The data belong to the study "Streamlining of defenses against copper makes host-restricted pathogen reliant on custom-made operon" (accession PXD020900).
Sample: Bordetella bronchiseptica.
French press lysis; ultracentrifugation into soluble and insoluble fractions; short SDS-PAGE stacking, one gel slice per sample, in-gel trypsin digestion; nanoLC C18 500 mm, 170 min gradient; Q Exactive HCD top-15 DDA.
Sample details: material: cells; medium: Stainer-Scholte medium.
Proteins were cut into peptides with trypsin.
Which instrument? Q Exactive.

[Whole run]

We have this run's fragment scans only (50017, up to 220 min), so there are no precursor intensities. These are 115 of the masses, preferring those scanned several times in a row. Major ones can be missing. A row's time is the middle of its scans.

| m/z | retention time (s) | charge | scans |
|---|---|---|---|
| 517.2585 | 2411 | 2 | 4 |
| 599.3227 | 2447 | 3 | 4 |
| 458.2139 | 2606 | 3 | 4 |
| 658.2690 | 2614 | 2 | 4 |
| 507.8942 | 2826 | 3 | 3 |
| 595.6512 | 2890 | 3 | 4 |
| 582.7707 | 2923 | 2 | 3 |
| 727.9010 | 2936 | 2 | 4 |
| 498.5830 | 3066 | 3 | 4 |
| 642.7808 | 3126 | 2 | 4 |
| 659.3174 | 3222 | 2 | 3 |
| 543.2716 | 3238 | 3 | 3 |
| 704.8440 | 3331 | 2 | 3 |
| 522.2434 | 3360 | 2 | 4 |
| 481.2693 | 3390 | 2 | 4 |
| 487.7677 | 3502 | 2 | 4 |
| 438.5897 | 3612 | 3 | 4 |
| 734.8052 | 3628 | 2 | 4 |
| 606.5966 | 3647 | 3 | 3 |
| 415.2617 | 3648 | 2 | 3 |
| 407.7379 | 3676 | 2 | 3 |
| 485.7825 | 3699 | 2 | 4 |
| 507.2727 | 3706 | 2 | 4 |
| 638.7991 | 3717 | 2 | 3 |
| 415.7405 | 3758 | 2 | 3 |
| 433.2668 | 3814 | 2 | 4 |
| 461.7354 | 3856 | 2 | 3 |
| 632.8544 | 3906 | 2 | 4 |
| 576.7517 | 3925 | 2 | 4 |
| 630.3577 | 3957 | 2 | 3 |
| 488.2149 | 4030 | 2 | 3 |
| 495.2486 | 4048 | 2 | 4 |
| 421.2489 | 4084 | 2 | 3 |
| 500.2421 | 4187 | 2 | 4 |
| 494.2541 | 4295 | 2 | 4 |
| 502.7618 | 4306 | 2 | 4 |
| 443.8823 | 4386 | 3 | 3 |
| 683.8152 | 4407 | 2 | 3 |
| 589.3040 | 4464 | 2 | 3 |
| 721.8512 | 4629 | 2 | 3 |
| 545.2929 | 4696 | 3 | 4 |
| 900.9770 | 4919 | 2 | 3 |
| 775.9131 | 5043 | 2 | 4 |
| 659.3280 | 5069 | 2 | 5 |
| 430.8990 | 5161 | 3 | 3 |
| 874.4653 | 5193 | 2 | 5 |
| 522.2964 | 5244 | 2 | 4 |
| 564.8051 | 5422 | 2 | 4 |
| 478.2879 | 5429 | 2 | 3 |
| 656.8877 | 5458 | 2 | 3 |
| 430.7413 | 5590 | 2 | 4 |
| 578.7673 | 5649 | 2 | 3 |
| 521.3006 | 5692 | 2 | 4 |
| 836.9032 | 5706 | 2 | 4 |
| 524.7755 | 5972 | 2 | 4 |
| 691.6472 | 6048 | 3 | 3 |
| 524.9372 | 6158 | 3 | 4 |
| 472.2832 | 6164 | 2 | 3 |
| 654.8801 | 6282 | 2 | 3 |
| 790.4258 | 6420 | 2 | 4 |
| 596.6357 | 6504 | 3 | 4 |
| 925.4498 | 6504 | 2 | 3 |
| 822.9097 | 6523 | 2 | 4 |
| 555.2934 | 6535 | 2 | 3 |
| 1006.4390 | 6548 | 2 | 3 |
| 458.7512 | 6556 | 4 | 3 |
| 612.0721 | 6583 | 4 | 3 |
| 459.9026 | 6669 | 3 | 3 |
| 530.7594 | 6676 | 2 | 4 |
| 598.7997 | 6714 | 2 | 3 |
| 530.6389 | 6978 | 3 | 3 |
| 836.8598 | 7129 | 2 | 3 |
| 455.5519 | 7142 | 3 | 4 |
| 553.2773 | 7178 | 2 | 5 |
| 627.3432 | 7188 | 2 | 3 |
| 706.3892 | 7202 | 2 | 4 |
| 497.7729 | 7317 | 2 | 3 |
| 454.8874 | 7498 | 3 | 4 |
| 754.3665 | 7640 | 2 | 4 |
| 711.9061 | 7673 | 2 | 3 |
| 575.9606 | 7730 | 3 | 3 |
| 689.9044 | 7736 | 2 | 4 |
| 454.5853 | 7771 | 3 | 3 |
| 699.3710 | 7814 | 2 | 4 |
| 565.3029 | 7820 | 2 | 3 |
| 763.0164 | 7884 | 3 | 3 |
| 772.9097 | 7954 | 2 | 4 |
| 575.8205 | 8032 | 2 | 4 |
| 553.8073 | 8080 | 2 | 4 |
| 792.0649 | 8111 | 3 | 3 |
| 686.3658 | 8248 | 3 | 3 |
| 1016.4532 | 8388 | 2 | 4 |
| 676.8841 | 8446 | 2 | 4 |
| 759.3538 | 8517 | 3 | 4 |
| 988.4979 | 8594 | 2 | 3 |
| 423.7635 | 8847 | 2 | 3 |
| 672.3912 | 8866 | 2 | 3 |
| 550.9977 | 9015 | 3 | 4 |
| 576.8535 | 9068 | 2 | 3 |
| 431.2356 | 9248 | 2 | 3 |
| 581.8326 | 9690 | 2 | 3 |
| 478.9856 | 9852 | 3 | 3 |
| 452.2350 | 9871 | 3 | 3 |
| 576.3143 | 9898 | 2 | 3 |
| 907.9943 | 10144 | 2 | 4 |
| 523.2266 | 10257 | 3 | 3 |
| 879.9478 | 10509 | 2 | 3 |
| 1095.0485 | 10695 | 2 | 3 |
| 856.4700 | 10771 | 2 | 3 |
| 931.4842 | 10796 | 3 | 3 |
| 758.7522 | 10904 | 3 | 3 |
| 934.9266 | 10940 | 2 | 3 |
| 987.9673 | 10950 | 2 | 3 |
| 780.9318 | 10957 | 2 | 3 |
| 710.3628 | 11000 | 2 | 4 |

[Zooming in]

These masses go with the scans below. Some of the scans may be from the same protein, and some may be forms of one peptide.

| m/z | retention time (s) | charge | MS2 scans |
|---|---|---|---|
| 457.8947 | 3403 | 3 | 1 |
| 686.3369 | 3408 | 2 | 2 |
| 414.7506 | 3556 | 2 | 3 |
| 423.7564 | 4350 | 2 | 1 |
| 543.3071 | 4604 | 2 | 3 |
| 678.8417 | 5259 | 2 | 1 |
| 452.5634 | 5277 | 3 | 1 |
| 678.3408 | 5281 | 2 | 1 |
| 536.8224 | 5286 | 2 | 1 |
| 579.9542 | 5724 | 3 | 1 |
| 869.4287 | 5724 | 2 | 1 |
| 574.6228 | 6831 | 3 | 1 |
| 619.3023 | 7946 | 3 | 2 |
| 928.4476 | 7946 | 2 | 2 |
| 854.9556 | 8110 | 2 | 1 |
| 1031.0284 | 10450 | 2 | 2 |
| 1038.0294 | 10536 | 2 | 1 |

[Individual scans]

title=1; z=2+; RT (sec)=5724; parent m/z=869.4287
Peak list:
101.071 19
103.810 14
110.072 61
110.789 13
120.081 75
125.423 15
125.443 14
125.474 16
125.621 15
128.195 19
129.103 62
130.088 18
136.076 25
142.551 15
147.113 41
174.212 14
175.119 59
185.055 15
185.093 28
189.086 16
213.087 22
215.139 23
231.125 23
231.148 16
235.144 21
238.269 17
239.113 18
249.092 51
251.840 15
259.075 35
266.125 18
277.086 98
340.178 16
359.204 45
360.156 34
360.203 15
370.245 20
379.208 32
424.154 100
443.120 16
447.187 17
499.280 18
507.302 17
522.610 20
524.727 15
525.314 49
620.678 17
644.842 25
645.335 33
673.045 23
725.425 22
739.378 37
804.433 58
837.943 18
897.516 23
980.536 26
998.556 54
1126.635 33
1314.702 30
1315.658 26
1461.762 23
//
Peptide: M(ox)EFSTQTTASLHQIK
Est. probability: 99%
Source protein: Probable cytosol aminopeptidase (pepA, Q7WD42)
Marked peaks: 101.071 immonium Q, 110.072 immonium H, 120.081 immonium F, 129.103 y1-H2O, 130.088 y1-NH3, 147.113 y1, 189.086 ST internal, 213.087 b2-CH4SO, 249.092 a2, 259.075 b2-H2O, 266.125 HQ internal, 277.086 b2, 360.156 b3-CH4SO, 370.245 y3-H2O, 379.208 LHQ internal, 424.154 b3, 447.187 b4-CH4SO, 507.302 y4-H2O, 525.314 y4, 725.425 y6, 897.516 y8, 998.556 y9, 1314.702 y12, 1461.762 y13

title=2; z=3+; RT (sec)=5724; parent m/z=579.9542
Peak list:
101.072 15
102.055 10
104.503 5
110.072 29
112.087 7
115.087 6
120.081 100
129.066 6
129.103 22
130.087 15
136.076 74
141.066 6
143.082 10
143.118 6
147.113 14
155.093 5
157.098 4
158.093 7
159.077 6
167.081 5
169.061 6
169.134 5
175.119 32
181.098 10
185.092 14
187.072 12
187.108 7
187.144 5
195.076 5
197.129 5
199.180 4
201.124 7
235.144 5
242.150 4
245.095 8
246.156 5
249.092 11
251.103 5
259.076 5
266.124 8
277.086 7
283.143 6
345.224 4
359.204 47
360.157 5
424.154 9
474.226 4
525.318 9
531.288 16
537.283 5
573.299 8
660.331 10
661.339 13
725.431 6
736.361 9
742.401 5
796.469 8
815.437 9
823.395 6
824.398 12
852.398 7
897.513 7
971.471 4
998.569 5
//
The same neutral mass as scan 1, in a different charge state and at about the same time. Recurring here: scan 1's b2, b3, y1, y4, y6, y8 and y9.
Peptide: M(ox)EFSTQTTASLHQIK
Est. probability: 99%
Source protein: Probable cytosol aminopeptidase (pepA, Q7WD42)
Marked peaks: 101.072 immonium Q, 102.055 immonium E, 110.072 immonium H, 120.081 immonium F, 129.103 y1-H2O, 130.087 y1-NH3, 147.113 y1, 249.092 a2, 259.076 b2-H2O, 277.086 b2, 360.157 b3-CH4SO, 424.154 b3, 525.318 y4, 725.431 y6, 796.469 y7, 897.513 y8, 998.569 y9
Another precursor seems to contribute: EGFYEGEVAR, charge 2, m/z 578.77; its peaks: 175.119 y1, 187.072 b2, 246.156 y2, 345.224 y3, 531.288 y5, 660.331 y6, 823.395 y7

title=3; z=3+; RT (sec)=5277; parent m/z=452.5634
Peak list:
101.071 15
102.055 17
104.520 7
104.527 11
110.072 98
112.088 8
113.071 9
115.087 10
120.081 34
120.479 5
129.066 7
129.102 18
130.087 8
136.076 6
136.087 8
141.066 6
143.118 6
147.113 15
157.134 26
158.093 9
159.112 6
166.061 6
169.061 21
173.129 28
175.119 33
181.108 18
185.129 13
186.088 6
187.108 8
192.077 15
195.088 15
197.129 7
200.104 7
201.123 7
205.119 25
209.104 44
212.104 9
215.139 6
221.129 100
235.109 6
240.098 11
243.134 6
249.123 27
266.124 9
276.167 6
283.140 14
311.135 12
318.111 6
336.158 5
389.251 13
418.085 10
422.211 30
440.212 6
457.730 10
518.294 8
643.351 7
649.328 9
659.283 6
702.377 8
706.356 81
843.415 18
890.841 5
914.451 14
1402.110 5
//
Peptide: EGAAIAHGMELTR
Est. probability: 99%
Source protein: Probable cytosol aminopeptidase (pepA, Q7WD42)
Marked peaks: 102.055 a1, 110.072 immonium H, 112.088 immonium R-NH3, 158.093 y1-NH3, 169.061 b2-H2O, 175.119 y1, 200.104 GAA internal, 240.098 b3-H2O, 266.124 AHG internal, 276.167 y2, 311.135 b4-H2O, 318.111 GME internal, 389.251 y3, 422.211 y7++, 457.730 y8++, 518.294 y4, 649.328 y5, 706.356 y6, 843.415 y7, 914.451 y8

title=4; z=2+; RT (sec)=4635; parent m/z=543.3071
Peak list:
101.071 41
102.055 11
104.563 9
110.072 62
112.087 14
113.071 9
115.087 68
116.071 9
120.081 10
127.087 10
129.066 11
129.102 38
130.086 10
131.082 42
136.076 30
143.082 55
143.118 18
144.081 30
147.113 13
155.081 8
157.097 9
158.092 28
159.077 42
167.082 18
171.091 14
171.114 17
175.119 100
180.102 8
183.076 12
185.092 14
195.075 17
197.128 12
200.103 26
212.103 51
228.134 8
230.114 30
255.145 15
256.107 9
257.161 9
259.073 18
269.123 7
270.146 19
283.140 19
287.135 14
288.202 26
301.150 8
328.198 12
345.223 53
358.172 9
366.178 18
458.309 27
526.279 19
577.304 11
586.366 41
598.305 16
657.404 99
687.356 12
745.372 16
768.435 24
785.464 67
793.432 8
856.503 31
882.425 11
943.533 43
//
Peptide: AASAQAQLGLR
Est. probability: 99%
Source protein: Probable cytosol aminopeptidase (pepA, Q7WD42)
Marked peaks: 101.071 immonium Q, 112.087 immonium R-NH3, 115.087 a2, 131.082 AS-CO internal, 143.082 b2, 143.118 LG-CO internal, 158.092 y1-NH3, 159.077 AS internal, 171.114 LG internal, 175.119 y1, 200.103 AQ internal, 212.103 b3-H2O, 230.114 b3, 269.123 SAQ-H2O internal, 283.140 b4-H2O, 287.135 SAQ internal, 288.202 y2, 301.150 b4, 328.198 y3-NH3, 345.223 y3, 358.172 ASAQ internal, 458.309 y4, 586.366 y5, 657.404 y6, 768.435 y7-NH3, 785.464 y7, 856.503 y8, 943.533 y9

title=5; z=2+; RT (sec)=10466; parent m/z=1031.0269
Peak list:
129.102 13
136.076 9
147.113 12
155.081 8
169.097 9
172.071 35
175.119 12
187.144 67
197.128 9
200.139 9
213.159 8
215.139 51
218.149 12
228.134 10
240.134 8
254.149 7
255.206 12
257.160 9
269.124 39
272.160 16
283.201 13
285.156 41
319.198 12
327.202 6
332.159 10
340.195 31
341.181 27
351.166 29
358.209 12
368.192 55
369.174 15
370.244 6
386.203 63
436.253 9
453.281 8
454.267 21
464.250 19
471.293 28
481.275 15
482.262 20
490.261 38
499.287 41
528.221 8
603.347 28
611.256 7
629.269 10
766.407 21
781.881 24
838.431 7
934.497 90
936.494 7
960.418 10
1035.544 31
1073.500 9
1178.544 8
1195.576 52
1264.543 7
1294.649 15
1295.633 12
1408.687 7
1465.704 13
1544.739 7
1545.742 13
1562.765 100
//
Peptide: TLGNLPGNVC(cam)TPAYLGNTAK
Est. probability: 99%
Source protein: Probable cytosol aminopeptidase (pepA, Q7WD42)
Marked peaks: 129.102 y1-H2O, 136.076 immonium Y, 147.113 y1, 155.081 PG internal, 169.097 PA internal, 172.071 GN internal, 187.144 a2, 197.128 b2-H2O, 200.139 y2-H2O, 215.139 b2, 218.149 y2, 228.134 NL internal, 254.149 b3-H2O, 269.124 PGN internal, 272.160 b3, 285.156 LGN internal, 319.198 y3, 332.159 PAY internal, 358.209 a4, 368.192 b4-H2O, 369.174 b4-NH3, 386.203 b4, 471.293 a5, 481.275 b5-H2O, 482.262 b5-NH3, 490.261 y5, 499.287 b5, 528.221 PGNVC(cam) internal, 603.347 y6, 629.269 PGNVC(cam)T internal, 766.407 y7, 781.881 y15++, 838.431 y16++, 934.497 y9, 1035.544 y10, 1178.544 y11-NH3, 1195.576 y11, 1294.649 y12, 1295.633 b13, 1408.687 y13, 1465.704 y14, 1544.739 y15-H2O, 1545.742 y15-NH3, 1562.765 y15

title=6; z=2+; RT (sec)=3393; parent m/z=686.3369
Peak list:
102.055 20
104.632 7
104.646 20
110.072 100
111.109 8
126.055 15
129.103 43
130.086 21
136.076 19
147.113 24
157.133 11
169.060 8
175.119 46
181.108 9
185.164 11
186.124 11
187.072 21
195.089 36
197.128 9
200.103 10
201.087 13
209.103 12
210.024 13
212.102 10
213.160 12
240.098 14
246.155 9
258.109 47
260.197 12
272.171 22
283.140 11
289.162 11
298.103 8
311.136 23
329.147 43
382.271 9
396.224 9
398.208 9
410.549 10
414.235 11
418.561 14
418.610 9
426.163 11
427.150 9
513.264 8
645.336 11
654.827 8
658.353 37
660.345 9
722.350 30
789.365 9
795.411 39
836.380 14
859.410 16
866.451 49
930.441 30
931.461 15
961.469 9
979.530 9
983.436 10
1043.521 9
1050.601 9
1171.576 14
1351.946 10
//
Compared with scan 3, the neutral mass is about 15.99 Da heavier. Shared peaks include that scan's y1. Moved by the same mass: that scan's y6 to 722.350, y7 to 859.410, y8 to 930.441.
Peptide: EGAAIAHGM(ox)ELTR
Est. probability: 99%
Source protein: Probable cytosol aminopeptidase (pepA, Q7WD42)
Marked peaks: 102.055 a1, 110.072 immonium H, 169.060 b2-H2O, 175.119 y1, 187.072 b2, 200.103 GAA internal, 240.098 b3-H2O, 258.109 b3, 311.136 b4-H2O, 329.147 b4, 513.264 b6, 658.353 y6-CH4SO, 722.350 y6, 795.411 y7-CH4SO, 836.380 b9-H2O, 859.410 y7, 866.451 y8-CH4SO, 930.441 y8, 979.530 y9-CH4SO, 983.436 b10, 1043.521 y9

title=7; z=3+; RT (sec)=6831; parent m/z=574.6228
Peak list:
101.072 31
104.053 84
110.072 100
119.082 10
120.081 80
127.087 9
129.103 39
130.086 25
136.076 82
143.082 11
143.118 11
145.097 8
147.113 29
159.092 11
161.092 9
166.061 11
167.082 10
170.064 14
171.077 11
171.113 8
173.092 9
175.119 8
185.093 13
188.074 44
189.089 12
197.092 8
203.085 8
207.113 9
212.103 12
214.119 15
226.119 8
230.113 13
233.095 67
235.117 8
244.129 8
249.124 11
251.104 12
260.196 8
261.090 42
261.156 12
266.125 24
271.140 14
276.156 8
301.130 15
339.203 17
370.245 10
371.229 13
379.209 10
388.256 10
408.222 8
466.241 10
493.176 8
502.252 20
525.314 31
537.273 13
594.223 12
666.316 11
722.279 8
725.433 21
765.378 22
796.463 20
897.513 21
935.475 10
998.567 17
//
Against scan 2, the neutral mass is about 15.99 Da lighter. The peaks in common include scan 2's y1, y4, y6, y7, y8 and y9. Moved by the same mass: scan 2's b2 to 261.090.
Peptide: MEFSTQTTASLHQIK
Est. probability: 99%
Source protein: Probable cytosol aminopeptidase (pepA, Q7WD42)
Marked peaks: 101.072 immonium Q, 104.053 immonium M, 110.072 immonium H, 120.081 immonium F, 129.103 y1-H2O, 130.086 y1-NH3, 145.097 TA-CO internal, 147.113 y1, 161.092 ST-CO internal, 171.077 ST-H2O internal, 173.092 TA internal, 189.089 ST internal, 212.103 TQ-H2O internal, 230.113 TQ internal, 233.095 a2, 260.196 y2, 261.090 b2, 266.125 HQ internal, 370.245 y3-H2O, 371.229 y3-NH3, 379.209 LHQ internal, 388.256 y3, 466.241 SLHQ internal, 525.314 y4, 725.433 y6, 796.463 y7, 897.513 y8, 998.567 y9

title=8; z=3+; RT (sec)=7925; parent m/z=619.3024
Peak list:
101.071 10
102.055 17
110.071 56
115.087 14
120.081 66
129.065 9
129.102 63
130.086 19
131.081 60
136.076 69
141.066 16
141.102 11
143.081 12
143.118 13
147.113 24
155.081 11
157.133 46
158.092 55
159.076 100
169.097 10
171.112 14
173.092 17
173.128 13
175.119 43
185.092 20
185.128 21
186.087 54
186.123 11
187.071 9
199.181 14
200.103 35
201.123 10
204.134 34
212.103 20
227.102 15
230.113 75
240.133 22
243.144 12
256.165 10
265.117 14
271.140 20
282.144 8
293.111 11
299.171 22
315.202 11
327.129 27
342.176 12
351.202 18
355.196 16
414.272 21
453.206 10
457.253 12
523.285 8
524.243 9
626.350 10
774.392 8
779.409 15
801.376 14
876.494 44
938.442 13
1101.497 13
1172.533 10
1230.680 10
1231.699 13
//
Peptide: SAAIAAGAAAYHYDATFGK
Est. probability: 99%
Source protein: Probable cytosol aminopeptidase (pepA, Q7WD42)
Marked peaks: 101.071 AG-CO internal, 110.071 immonium H, 115.087 AA-CO internal, 120.081 immonium F, 129.065 AG internal, 129.102 y1-H2O, 130.086 y1-NH3, 131.081 a2, 136.076 immonium Y, 141.066 b2-H2O, 143.081 AA internal, 147.113 y1, 155.081 AT-H2O internal, 157.133 AI-CO internal, 159.076 b2, 173.092 AT internal, 185.128 AI internal, 186.123 y2-H2O, 187.071 DA internal, 200.103 AAG internal, 204.134 y2, 212.103 b3-H2O, 230.113 b3, 256.165 AAI internal, 271.140 AAGA internal, 351.202 y3, 523.285 y5, 801.376 y7, 938.442 y8, 1101.497 y9, 1172.533 y10

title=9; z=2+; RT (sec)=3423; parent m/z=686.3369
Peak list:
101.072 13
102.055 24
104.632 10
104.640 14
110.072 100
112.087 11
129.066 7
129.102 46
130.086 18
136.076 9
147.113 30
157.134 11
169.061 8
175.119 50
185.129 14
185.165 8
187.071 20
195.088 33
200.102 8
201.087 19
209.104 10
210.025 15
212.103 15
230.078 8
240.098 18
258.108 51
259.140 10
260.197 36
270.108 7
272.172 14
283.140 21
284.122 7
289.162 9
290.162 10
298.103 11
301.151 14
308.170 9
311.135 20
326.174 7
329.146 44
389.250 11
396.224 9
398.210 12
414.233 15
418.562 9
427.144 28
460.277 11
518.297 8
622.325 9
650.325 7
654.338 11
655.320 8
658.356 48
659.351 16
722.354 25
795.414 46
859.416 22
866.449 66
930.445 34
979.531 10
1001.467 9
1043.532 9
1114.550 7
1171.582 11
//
The same precursor as scan 6. Recurring here: that scan's b2, b3, b4, y1, y6, y7, y8 and y9.
Peptide: EGAAIAHGM(ox)ELTR
Est. probability: 99%
Source protein: Probable cytosol aminopeptidase (pepA, Q7WD42)
Marked peaks: 102.055 a1, 110.072 immonium H, 112.087 immonium R-NH3, 169.061 b2-H2O, 175.119 y1, 187.071 b2, 200.102 GAA internal, 240.098 b3-H2O, 258.108 b3, 259.140 y2-NH3, 301.151 a4, 311.135 b4-H2O, 329.146 b4, 389.250 y3, 518.297 y4, 650.325 b7, 654.338 parent-CH4SO++, 658.356 y6-CH4SO, 722.354 y6, 795.414 y7-CH4SO, 859.416 y7, 866.449 y8-CH4SO, 930.445 y8, 979.531 y9-CH4SO, 1043.532 y9

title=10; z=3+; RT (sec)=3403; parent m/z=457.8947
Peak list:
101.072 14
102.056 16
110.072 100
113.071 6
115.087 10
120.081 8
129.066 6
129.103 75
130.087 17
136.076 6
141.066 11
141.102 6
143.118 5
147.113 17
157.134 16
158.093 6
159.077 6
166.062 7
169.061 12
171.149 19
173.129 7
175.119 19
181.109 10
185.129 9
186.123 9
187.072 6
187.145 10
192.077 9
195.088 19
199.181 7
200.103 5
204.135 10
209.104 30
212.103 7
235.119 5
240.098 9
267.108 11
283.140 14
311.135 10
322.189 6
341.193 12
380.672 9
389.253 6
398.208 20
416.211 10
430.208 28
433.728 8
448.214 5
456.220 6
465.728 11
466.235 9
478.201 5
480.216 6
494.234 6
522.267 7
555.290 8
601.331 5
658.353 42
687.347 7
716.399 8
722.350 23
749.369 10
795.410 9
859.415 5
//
Same neutral mass as scan 6, at another charge and at about the same time. The peaks in common include scan 6's b2, y1, y6 and y7.
Peptide: EGAAIAHGM(ox)ELTR
Est. probability: 99%
Source protein: Probable cytosol aminopeptidase (pepA, Q7WD42)
Marked peaks: 102.056 a1, 110.072 immonium H, 158.093 y1-NH3, 159.077 a2, 169.061 b2-H2O, 175.119 y1, 186.123 y3-H2O++, 187.072 b2, 200.103 GAA internal, 240.098 b3-H2O, 311.135 b4-H2O, 322.189 IAH internal, 389.253 y3, 398.208 y7-CH4SO++, 430.208 y7++, 433.728 y8-CH4SO++, 465.728 y8++, 522.267 y9++, 601.331 y5-CH4SO, 658.353 y6-CH4SO, 722.350 y6, 795.410 y7-CH4SO, 859.415 y7

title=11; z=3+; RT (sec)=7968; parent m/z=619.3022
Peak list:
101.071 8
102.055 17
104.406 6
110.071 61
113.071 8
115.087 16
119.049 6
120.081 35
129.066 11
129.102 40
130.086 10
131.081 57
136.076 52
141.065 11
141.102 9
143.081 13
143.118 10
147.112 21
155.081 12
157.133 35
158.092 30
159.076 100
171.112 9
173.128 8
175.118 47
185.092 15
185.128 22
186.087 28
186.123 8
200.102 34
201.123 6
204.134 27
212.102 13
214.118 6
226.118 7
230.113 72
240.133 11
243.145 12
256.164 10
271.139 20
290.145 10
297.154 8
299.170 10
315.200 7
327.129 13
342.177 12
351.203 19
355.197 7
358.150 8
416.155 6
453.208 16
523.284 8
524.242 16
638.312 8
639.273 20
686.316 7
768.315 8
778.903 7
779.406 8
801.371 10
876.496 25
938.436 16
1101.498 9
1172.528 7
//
The same precursor as scan 8. The peaks in common include scan 8's y1, y2, y3, y5, y7, y8, y9 and y10.
Peptide: SAAIAAGAAAYHYDATFGK
Est. probability: 99%
Source protein: Probable cytosol aminopeptidase (pepA, Q7WD42)
Marked peaks: 101.071 AG-CO internal, 110.071 immonium H, 115.087 AA-CO internal, 120.081 immonium F, 129.066 AG internal, 129.102 y1-H2O, 130.086 y1-NH3, 131.081 a2, 136.076 immonium Y, 141.065 b2-H2O, 143.081 AA internal, 147.112 y1, 157.133 AI-CO internal, 159.076 b2, 185.128 AI internal, 186.123 y2-H2O, 200.102 AAG internal, 204.134 y2, 212.102 b3-H2O, 214.118 AAA internal, 230.113 b3, 256.164 AAI internal, 271.139 AAGA internal, 351.203 y3, 416.155 HYD internal, 523.284 y5, 638.312 y6, 686.316 y13++, 801.371 y7, 938.436 y8, 1101.498 y9, 1172.528 y10
Another precursor seems to contribute: YGHNTVYDHM(ox)ALDGLEDAYDR, charge 4, m/z 618.52; its peaks: 175.118 y1, 290.145 y2, 358.150 b3, 453.208 y3, 524.242 y4, 639.273 y5, 768.315 y6

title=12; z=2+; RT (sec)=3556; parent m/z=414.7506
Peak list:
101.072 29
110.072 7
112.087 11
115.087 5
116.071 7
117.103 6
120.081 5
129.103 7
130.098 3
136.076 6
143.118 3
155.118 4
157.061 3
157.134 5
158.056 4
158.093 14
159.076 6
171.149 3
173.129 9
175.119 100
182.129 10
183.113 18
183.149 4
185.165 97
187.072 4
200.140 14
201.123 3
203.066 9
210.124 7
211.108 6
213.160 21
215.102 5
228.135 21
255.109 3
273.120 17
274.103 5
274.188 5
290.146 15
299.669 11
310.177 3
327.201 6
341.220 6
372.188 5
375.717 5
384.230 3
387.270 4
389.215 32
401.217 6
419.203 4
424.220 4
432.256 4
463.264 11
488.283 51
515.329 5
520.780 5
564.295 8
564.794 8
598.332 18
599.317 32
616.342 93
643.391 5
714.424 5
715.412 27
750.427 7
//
Peptide: IVQVVDR
Est. probability: 99%
Source protein: Probable cytosol aminopeptidase (pepA, Q7WD42)
Marked peaks: 101.072 immonium Q, 112.087 immonium R-NH3, 158.093 y1-NH3, 175.119 y1, 185.165 a2, 200.140 VQ-CO internal, 213.160 b2, 215.102 VD internal, 228.135 VQ internal, 273.120 y2-NH3, 290.146 y2, 299.669 y5-H2O++, 327.201 VQV internal, 341.220 b3, 372.188 y3-NH3, 389.215 y3, 488.283 y4, 598.332 y5-H2O, 599.317 y5-NH3, 616.342 y5, 715.412 y6

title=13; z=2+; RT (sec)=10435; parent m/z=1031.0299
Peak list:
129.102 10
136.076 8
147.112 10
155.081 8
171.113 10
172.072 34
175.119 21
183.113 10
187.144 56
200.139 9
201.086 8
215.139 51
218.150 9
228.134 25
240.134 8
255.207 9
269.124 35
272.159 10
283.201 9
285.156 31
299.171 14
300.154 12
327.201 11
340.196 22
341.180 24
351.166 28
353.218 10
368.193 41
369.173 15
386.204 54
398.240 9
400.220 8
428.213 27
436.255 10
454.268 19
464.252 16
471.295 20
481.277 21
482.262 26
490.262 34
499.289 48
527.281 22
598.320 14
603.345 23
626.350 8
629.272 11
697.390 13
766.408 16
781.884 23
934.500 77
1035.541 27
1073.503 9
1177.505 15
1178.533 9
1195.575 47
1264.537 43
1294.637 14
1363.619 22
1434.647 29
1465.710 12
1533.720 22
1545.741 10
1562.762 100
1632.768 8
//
The same precursor as scan 5. The peaks in common include that scan's y7, y9, y10, y11, y12, y14, y15 and y15++.
Peptide: TLGNLPGNVC(cam)TPAYLGNTAK
Est. probability: 99%
Source protein: Probable cytosol aminopeptidase (pepA, Q7WD42)
Marked peaks: 129.102 y1-H2O, 136.076 immonium Y, 147.112 y1, 155.081 PG internal, 171.113 LG internal, 172.072 GN internal, 187.144 a2, 200.139 y2-H2O, 215.139 b2, 218.150 y2, 228.134 NL internal, 269.124 PGN internal, 272.159 b3, 285.156 LGN internal, 368.193 b4-H2O, 369.173 b4-NH3, 386.204 b4, 398.240 LGNL internal, 471.295 a5, 481.277 b5-H2O, 482.262 b5-NH3, 490.262 y5, 499.289 b5, 603.345 y6, 629.272 PGNVC(cam)T internal, 766.408 y7, 781.884 y15++, 934.500 y9, 1035.541 y10, 1195.575 y11, 1294.637 y12, 1465.710 y14, 1545.741 y15-NH3, 1562.762 y15

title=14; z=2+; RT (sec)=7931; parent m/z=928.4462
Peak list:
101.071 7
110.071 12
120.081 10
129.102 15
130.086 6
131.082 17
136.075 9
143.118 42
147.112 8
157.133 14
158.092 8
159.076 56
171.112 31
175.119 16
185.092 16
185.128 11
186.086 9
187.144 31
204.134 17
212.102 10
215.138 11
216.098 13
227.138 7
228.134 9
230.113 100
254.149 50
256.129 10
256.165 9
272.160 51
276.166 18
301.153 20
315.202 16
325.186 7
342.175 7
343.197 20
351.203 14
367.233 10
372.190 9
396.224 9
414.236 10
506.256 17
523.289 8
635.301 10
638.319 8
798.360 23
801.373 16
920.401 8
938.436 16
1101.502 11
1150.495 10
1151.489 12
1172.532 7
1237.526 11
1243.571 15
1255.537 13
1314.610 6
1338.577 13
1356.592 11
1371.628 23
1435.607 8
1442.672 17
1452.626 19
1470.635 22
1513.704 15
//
Same neutral mass as scan 11, in a different charge state. The peaks in common include scan 11's y2, y3, y5, y6, y7, y8, y9 and y10.
Peptide: SAAIAAGAAAYHYDATFGK
Est. probability: 90%
Source protein: Probable cytosol aminopeptidase (pepA, Q7WD42)
Marked peaks: 110.071 immonium H, 120.081 immonium F, 129.102 y1-H2O, 130.086 y1-NH3, 131.082 a2, 136.075 immonium Y, 147.112 y1, 157.133 AI-CO internal, 159.076 b2, 185.128 AI internal, 204.134 y2, 212.102 b3-H2O, 230.113 b3, 256.165 AAI internal, 315.202 a4, 325.186 b4-H2O, 343.197 b4, 351.203 y3, 396.224 b5-H2O, 414.236 b5, 506.256 y5-NH3, 523.289 y5, 638.319 y6, 801.373 y7, 938.436 y8, 1101.502 y9, 1172.532 y10, 1243.571 y11, 1314.610 y12, 1371.628 y13, 1442.672 y14, 1513.704 y15

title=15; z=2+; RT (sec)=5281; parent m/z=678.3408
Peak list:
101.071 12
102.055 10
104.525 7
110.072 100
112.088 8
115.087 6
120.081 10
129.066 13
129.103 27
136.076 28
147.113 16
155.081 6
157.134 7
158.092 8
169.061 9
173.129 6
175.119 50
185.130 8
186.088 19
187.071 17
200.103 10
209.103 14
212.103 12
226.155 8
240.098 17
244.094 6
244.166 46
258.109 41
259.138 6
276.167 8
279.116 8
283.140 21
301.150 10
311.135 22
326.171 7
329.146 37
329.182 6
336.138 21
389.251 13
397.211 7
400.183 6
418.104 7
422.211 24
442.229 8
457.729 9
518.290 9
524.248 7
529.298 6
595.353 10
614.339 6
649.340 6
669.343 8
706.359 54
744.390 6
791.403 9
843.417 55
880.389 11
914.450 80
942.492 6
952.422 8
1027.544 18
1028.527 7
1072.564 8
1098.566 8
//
The same neutral mass as scan 3, at another charge and at about the same time. Recurring here: that scan's y3, y4, y5, y6, y7, y7++, y8 and y8++.
Peptide: EGAAIAHGMELTR
Est. probability: 99%
Source protein: Probable cytosol aminopeptidase (pepA, Q7WD42)
Marked peaks: 101.071 GA-CO internal, 102.055 a1, 110.072 immonium H, 112.088 immonium R-NH3, 129.066 GA internal, 157.134 AI-CO internal, 158.092 y1-NH3, 169.061 b2-H2O, 175.119 y1, 185.130 AI internal, 187.071 b2, 200.103 GAA internal, 209.103 AH internal, 240.098 b3-H2O, 258.109 b3, 259.138 y2-NH3, 276.167 y2, 301.150 a4, 311.135 b4-H2O, 329.146 b4, 389.251 y3, 422.211 y7++, 442.229 b5, 457.729 y8++, 518.290 y4, 649.340 y5, 669.343 parent-H2O++, 706.359 y6, 843.417 y7, 914.450 y8, 1027.544 y9, 1098.566 y10

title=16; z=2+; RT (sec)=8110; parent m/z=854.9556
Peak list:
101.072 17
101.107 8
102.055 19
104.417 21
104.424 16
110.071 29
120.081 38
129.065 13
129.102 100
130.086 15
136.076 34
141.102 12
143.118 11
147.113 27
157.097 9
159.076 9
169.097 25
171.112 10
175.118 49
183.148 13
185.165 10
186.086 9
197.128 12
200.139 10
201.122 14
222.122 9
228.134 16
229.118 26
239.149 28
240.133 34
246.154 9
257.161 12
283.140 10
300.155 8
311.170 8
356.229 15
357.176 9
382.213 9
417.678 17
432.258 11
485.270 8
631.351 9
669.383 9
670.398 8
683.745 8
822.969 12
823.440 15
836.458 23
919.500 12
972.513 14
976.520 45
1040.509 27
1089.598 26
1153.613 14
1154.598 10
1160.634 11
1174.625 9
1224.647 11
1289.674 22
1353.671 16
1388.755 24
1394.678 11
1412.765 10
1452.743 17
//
Peptide: KQVEALGM(ox)GSFLSVAR
Est. probability: 99%
Source protein: Probable cytosol aminopeptidase (pepA, Q7WD42)
Marked peaks: 101.072 immonium Q, 101.107 a1, 102.055 immonium E, 120.081 immonium F, 175.118 y1, 239.149 b2-H2O, 240.133 b2-NH3, 246.154 y2, 257.161 b2, 300.155 VEA internal, 356.229 b3, 357.176 QVE internal, 432.258 y4, 485.270 b4, 669.383 b6, 836.458 y8, 919.500 y9-CH4SO, 976.520 y10-CH4SO, 1040.509 y10, 1089.598 y11-CH4SO, 1153.613 y11, 1160.634 y12-CH4SO, 1224.647 y12, 1289.674 y13-CH4SO, 1353.671 y13, 1388.755 y14-CH4SO, 1452.743 y14

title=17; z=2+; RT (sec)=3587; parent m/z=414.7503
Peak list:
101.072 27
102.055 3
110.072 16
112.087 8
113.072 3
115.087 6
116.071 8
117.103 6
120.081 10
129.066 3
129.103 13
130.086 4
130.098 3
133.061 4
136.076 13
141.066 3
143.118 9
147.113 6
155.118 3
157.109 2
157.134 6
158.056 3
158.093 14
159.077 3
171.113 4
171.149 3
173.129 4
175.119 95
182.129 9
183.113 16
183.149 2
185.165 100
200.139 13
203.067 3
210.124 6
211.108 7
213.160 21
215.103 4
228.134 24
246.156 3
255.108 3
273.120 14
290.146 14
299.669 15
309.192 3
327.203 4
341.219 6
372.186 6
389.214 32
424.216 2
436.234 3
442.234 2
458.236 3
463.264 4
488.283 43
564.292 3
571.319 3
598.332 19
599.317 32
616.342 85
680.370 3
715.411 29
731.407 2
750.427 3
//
Same precursor as scan 12. Shared peaks include that scan's b2, b3, y1, y2, y3, y4, y5 and y6.
Peptide: IVQVVDR
Est. probability: 99%
Source protein: Probable cytosol aminopeptidase (pepA, Q7WD42)
Marked peaks: 101.072 immonium Q, 112.087 immonium R-NH3, 157.109 y1-H2O, 158.093 y1-NH3, 175.119 y1, 185.165 a2, 200.139 VQ-CO internal, 213.160 b2, 215.103 VD internal, 228.134 VQ internal, 273.120 y2-NH3, 290.146 y2, 299.669 y5-H2O++, 327.203 VQV internal, 341.219 b3, 372.186 y3-NH3, 389.214 y3, 488.283 y4, 598.332 y5-H2O, 599.317 y5-NH3, 616.342 y5, 715.411 y6

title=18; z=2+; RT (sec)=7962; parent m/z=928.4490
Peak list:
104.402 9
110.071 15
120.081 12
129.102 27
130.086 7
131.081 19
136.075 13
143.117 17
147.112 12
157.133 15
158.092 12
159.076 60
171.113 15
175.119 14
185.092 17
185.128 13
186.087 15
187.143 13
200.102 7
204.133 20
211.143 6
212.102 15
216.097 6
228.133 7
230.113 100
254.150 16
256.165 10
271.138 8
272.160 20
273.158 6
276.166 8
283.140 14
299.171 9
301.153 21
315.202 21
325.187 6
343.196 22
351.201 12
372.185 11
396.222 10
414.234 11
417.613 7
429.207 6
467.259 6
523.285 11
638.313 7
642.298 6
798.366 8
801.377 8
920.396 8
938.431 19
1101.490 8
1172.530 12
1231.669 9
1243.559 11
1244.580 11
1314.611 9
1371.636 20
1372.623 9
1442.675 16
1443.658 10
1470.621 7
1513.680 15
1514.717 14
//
Same neutral mass as scan 11, in a different charge state and at about the same time. Recurring here: scan 11's y2, y3, y5, y6, y7, y8, y9 and y10.
Peptide: SAAIAAGAAAYHYDATFGK
Est. probability: 99%
Source protein: Probable cytosol aminopeptidase (pepA, Q7WD42)
Marked peaks: 110.071 immonium H, 120.081 immonium F, 129.102 y1-H2O, 130.086 y1-NH3, 131.081 a2, 136.075 immonium Y, 147.112 y1, 157.133 AI-CO internal, 159.076 b2, 185.128 AI internal, 200.102 AAG internal, 204.133 y2, 212.102 b3-H2O, 230.113 b3, 256.165 AAI internal, 271.138 AAGA internal, 315.202 a4, 325.187 b4-H2O, 343.196 b4, 351.201 y3, 396.222 b5-H2O, 414.234 b5, 467.259 b6-H2O, 523.285 y5, 638.313 y6, 801.377 y7, 938.431 y8, 1101.490 y9, 1172.530 y10, 1243.559 y11, 1314.611 y12, 1371.636 y13, 1442.675 y14, 1513.680 y15

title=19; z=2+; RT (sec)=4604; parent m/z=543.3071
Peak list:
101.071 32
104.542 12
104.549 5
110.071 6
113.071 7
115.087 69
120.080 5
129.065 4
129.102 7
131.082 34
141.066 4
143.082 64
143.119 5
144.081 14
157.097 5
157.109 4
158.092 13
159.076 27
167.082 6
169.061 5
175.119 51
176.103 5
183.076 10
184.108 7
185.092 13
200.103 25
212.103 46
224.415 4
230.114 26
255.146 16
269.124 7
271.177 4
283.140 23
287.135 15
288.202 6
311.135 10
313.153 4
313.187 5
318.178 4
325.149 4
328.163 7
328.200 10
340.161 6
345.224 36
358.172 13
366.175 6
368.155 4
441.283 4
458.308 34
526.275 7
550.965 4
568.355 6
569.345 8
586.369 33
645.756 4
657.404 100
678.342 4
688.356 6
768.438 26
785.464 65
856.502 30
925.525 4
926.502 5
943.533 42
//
Same precursor as scan 4. Shared peaks include scan 4's y2, y3, y4, y5, y6, y7, y8 and y9.
Peptide: AASAQAQLGLR
Est. probability: 99%
Source protein: Probable cytosol aminopeptidase (pepA, Q7WD42)
Marked peaks: 101.071 immonium Q, 115.087 a2, 131.082 AS-CO internal, 141.066 AS-H2O internal, 143.082 b2, 157.109 y1-H2O, 158.092 y1-NH3, 159.076 AS internal, 175.119 y1, 200.103 AQ internal, 212.103 b3-H2O, 230.114 b3, 269.124 SAQ-H2O internal, 271.177 y2-NH3, 283.140 b4-H2O, 287.135 SAQ internal, 288.202 y2, 313.187 AQL internal, 328.163 QAQ internal, 328.200 y3-NH3, 345.224 y3, 358.172 ASAQ internal, 441.283 y4-NH3, 458.308 y4, 569.345 y5-NH3, 586.369 y5, 657.404 y6, 768.438 y7-NH3, 785.464 y7, 856.502 y8, 925.525 y9-H2O, 926.502 y9-NH3, 943.533 y9

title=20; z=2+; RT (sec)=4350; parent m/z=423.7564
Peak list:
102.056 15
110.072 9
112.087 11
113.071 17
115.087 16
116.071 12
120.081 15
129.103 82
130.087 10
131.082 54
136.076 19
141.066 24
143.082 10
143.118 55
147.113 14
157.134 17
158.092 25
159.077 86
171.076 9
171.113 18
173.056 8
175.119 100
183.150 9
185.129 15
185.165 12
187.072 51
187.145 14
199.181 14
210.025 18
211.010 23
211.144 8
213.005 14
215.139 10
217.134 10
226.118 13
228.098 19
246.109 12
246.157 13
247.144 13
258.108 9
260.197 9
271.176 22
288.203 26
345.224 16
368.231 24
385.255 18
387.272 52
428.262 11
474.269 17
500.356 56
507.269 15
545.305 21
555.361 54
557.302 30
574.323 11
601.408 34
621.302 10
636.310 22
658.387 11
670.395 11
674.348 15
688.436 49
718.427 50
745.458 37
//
Peptide: TGSTLVLR
Est. probability: 99%
Source protein: Probable cytosol aminopeptidase (pepA, Q7WD42)
Marked peaks: 112.087 immonium R-NH3, 131.082 a2, 141.066 b2-H2O, 158.092 y1-NH3, 159.077 b2, 175.119 y1, 228.098 b3-H2O, 246.109 b3, 271.176 y2-NH3, 288.203 y2, 387.272 y3, 500.356 y4, 601.408 y5, 688.436 y6, 745.458 y7

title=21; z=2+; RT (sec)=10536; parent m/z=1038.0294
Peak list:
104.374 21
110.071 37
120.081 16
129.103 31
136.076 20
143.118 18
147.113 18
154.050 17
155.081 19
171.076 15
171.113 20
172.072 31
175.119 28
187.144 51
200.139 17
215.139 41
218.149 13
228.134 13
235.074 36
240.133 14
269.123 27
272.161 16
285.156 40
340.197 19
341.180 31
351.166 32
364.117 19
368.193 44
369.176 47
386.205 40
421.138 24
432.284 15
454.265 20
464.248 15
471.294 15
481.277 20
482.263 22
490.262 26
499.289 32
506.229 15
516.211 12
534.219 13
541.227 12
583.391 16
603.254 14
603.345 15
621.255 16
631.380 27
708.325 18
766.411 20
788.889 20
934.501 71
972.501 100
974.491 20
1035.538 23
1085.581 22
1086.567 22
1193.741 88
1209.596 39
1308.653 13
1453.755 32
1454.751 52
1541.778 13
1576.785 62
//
Compared with scan 13, the neutral mass is about 14.00 Da heavier. Recurring here: scan 13's b5, y1, y2, y5, y6, y7, y9 and y10. Shifted by that mass, divided by the ion's charge: that scan's y11 to 1209.596, y12 to 1308.653, y15 to 1576.785, y15++ to 788.889.
Peptide: TLGNLPGNVC(pam)TPAYLGNTAK
Est. probability: 90%
Source protein: Probable cytosol aminopeptidase (pepA, Q7WD42)
Marked peaks: 129.103 y1-H2O, 136.076 immonium Y, 147.113 y1, 187.144 a2, 200.139 y2-H2O, 215.139 b2, 218.149 y2, 269.123 PGN internal, 272.161 b3, 285.156 LGN internal, 368.193 b4-H2O, 369.176 b4-NH3, 386.205 b4, 471.294 a5, 481.277 b5-H2O, 482.263 b5-NH3, 490.262 y5, 499.289 b5, 603.345 y6, 766.411 y7, 788.889 y15++, 934.501 y9, 1035.538 y10, 1209.596 y11, 1308.653 y12, 1576.785 y15

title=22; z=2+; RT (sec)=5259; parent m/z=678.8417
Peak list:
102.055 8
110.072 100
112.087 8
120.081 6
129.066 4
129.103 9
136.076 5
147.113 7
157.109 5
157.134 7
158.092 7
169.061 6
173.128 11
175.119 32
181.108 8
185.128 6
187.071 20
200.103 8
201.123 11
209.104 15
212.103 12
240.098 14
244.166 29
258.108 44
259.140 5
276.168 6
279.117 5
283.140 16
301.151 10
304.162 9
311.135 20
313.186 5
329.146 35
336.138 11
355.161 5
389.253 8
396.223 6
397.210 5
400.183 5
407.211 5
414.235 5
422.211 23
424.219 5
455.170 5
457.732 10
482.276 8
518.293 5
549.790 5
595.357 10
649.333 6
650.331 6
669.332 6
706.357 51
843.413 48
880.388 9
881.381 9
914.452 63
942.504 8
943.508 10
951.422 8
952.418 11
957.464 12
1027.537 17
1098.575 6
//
Peptide: EGAAIAHGMELTR via the M+1 peak
Est. probability: 99%
Source protein: Probable cytosol aminopeptidase (pepA, Q7WD42)
Marked peaks: 102.055 a1, 110.072 immonium H, 112.087 immonium R-NH3, 129.066 GA internal, 157.109 y1-H2O, 157.134 AI-CO internal, 158.092 y1-NH3, 169.061 b2-H2O, 175.119 y1, 181.108 AH-CO internal, 185.128 AI internal, 187.071 b2, 200.103 GAA internal, 209.104 AH internal, 240.098 b3-H2O, 258.108 b3, 259.140 y2-NH3, 276.168 y2, 301.151 a4, 311.135 b4-H2O, 313.186 GAAI internal, 329.146 b4, 389.253 y3, 422.211 y7++, 424.219 b5-H2O, 455.170 HGME internal, 457.732 y8++, 518.293 y4, 549.790 y10++, 649.333 y5, 650.331 b7, 669.332 parent-H2O++, 706.357 y6, 843.413 y7, 914.452 y8, 1027.537 y9, 1098.575 y10

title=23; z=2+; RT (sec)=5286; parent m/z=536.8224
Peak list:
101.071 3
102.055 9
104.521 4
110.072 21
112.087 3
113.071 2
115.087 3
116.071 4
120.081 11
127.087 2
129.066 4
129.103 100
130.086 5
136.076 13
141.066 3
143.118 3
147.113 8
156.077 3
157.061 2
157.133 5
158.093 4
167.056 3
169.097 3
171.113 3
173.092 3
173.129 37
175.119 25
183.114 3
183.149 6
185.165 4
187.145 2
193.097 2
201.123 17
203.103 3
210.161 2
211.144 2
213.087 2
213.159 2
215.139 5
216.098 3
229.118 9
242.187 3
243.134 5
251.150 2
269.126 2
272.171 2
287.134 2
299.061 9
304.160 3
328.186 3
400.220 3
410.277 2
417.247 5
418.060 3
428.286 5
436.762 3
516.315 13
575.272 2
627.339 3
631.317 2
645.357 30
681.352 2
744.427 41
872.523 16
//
Peptide: SLKVEVLER
Est. probability: 99%
Source protein: Probable cytosol aminopeptidase (pepA, Q7WD42)
Marked peaks: 102.055 immonium E, 112.087 immonium R-NH3, 158.093 y1-NH3, 173.129 a2, 175.119 y1, 183.114 b2-H2O, 185.165 VL-CO internal, 201.123 b2, 213.159 VL internal, 215.139 LE-CO internal, 229.118 VE internal, 242.187 LK internal, 243.134 LE internal, 287.134 y2-NH3, 304.160 y2, 328.186 VEV internal, 400.220 y3-NH3, 410.277 b4-H2O, 417.247 y3, 428.286 b4, 436.762 y7++, 516.315 y4, 645.357 y5, 744.427 y6, 872.523 y7

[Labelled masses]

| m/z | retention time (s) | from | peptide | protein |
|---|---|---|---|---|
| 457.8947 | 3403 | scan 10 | EGAAIAHGM(ox)ELTR | pepA |
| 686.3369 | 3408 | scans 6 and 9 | EGAAIAHGM(ox)ELTR | pepA |
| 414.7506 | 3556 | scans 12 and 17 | IVQVVDR | pepA |
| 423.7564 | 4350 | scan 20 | TGSTLVLR | pepA |
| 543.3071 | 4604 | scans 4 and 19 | AASAQAQLGLR | pepA |
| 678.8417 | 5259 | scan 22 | EGAAIAHGMELTR via the M+1 peak | pepA |
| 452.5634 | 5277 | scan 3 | EGAAIAHGMELTR | pepA |
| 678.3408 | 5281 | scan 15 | EGAAIAHGMELTR | pepA |
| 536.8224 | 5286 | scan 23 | SLKVEVLER | pepA |
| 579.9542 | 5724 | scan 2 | M(ox)EFSTQTTASLHQIK | pepA |
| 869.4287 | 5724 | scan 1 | M(ox)EFSTQTTASLHQIK | pepA |
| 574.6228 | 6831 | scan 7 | MEFSTQTTASLHQIK | pepA |
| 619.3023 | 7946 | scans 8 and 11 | SAAIAAGAAAYHYDATFGK | pepA |
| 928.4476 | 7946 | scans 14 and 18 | SAAIAAGAAAYHYDATFGK | pepA |
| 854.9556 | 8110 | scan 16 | KQVEALGM(ox)GSFLSVAR | pepA |
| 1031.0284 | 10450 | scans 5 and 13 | TLGNLPGNVC(cam)TPAYLGNTAK | pepA |
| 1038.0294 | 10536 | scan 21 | TLGNLPGNVC(pam)TPAYLGNTAK | pepA |

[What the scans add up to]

- Scans 1, 2, 3, 4, 5, 6, 7, 8, 9, 10, 11, 12, 13, 14, 15, 16, 17, 18, 19, 20, 21, 22 and 23: 9 peptides of Probable cytosol aminopeptidase (pepA, Q7WD42). These scans cover residues 1-15, 56-63, 128-146, 158-208 and 216-240 of its 499 residues.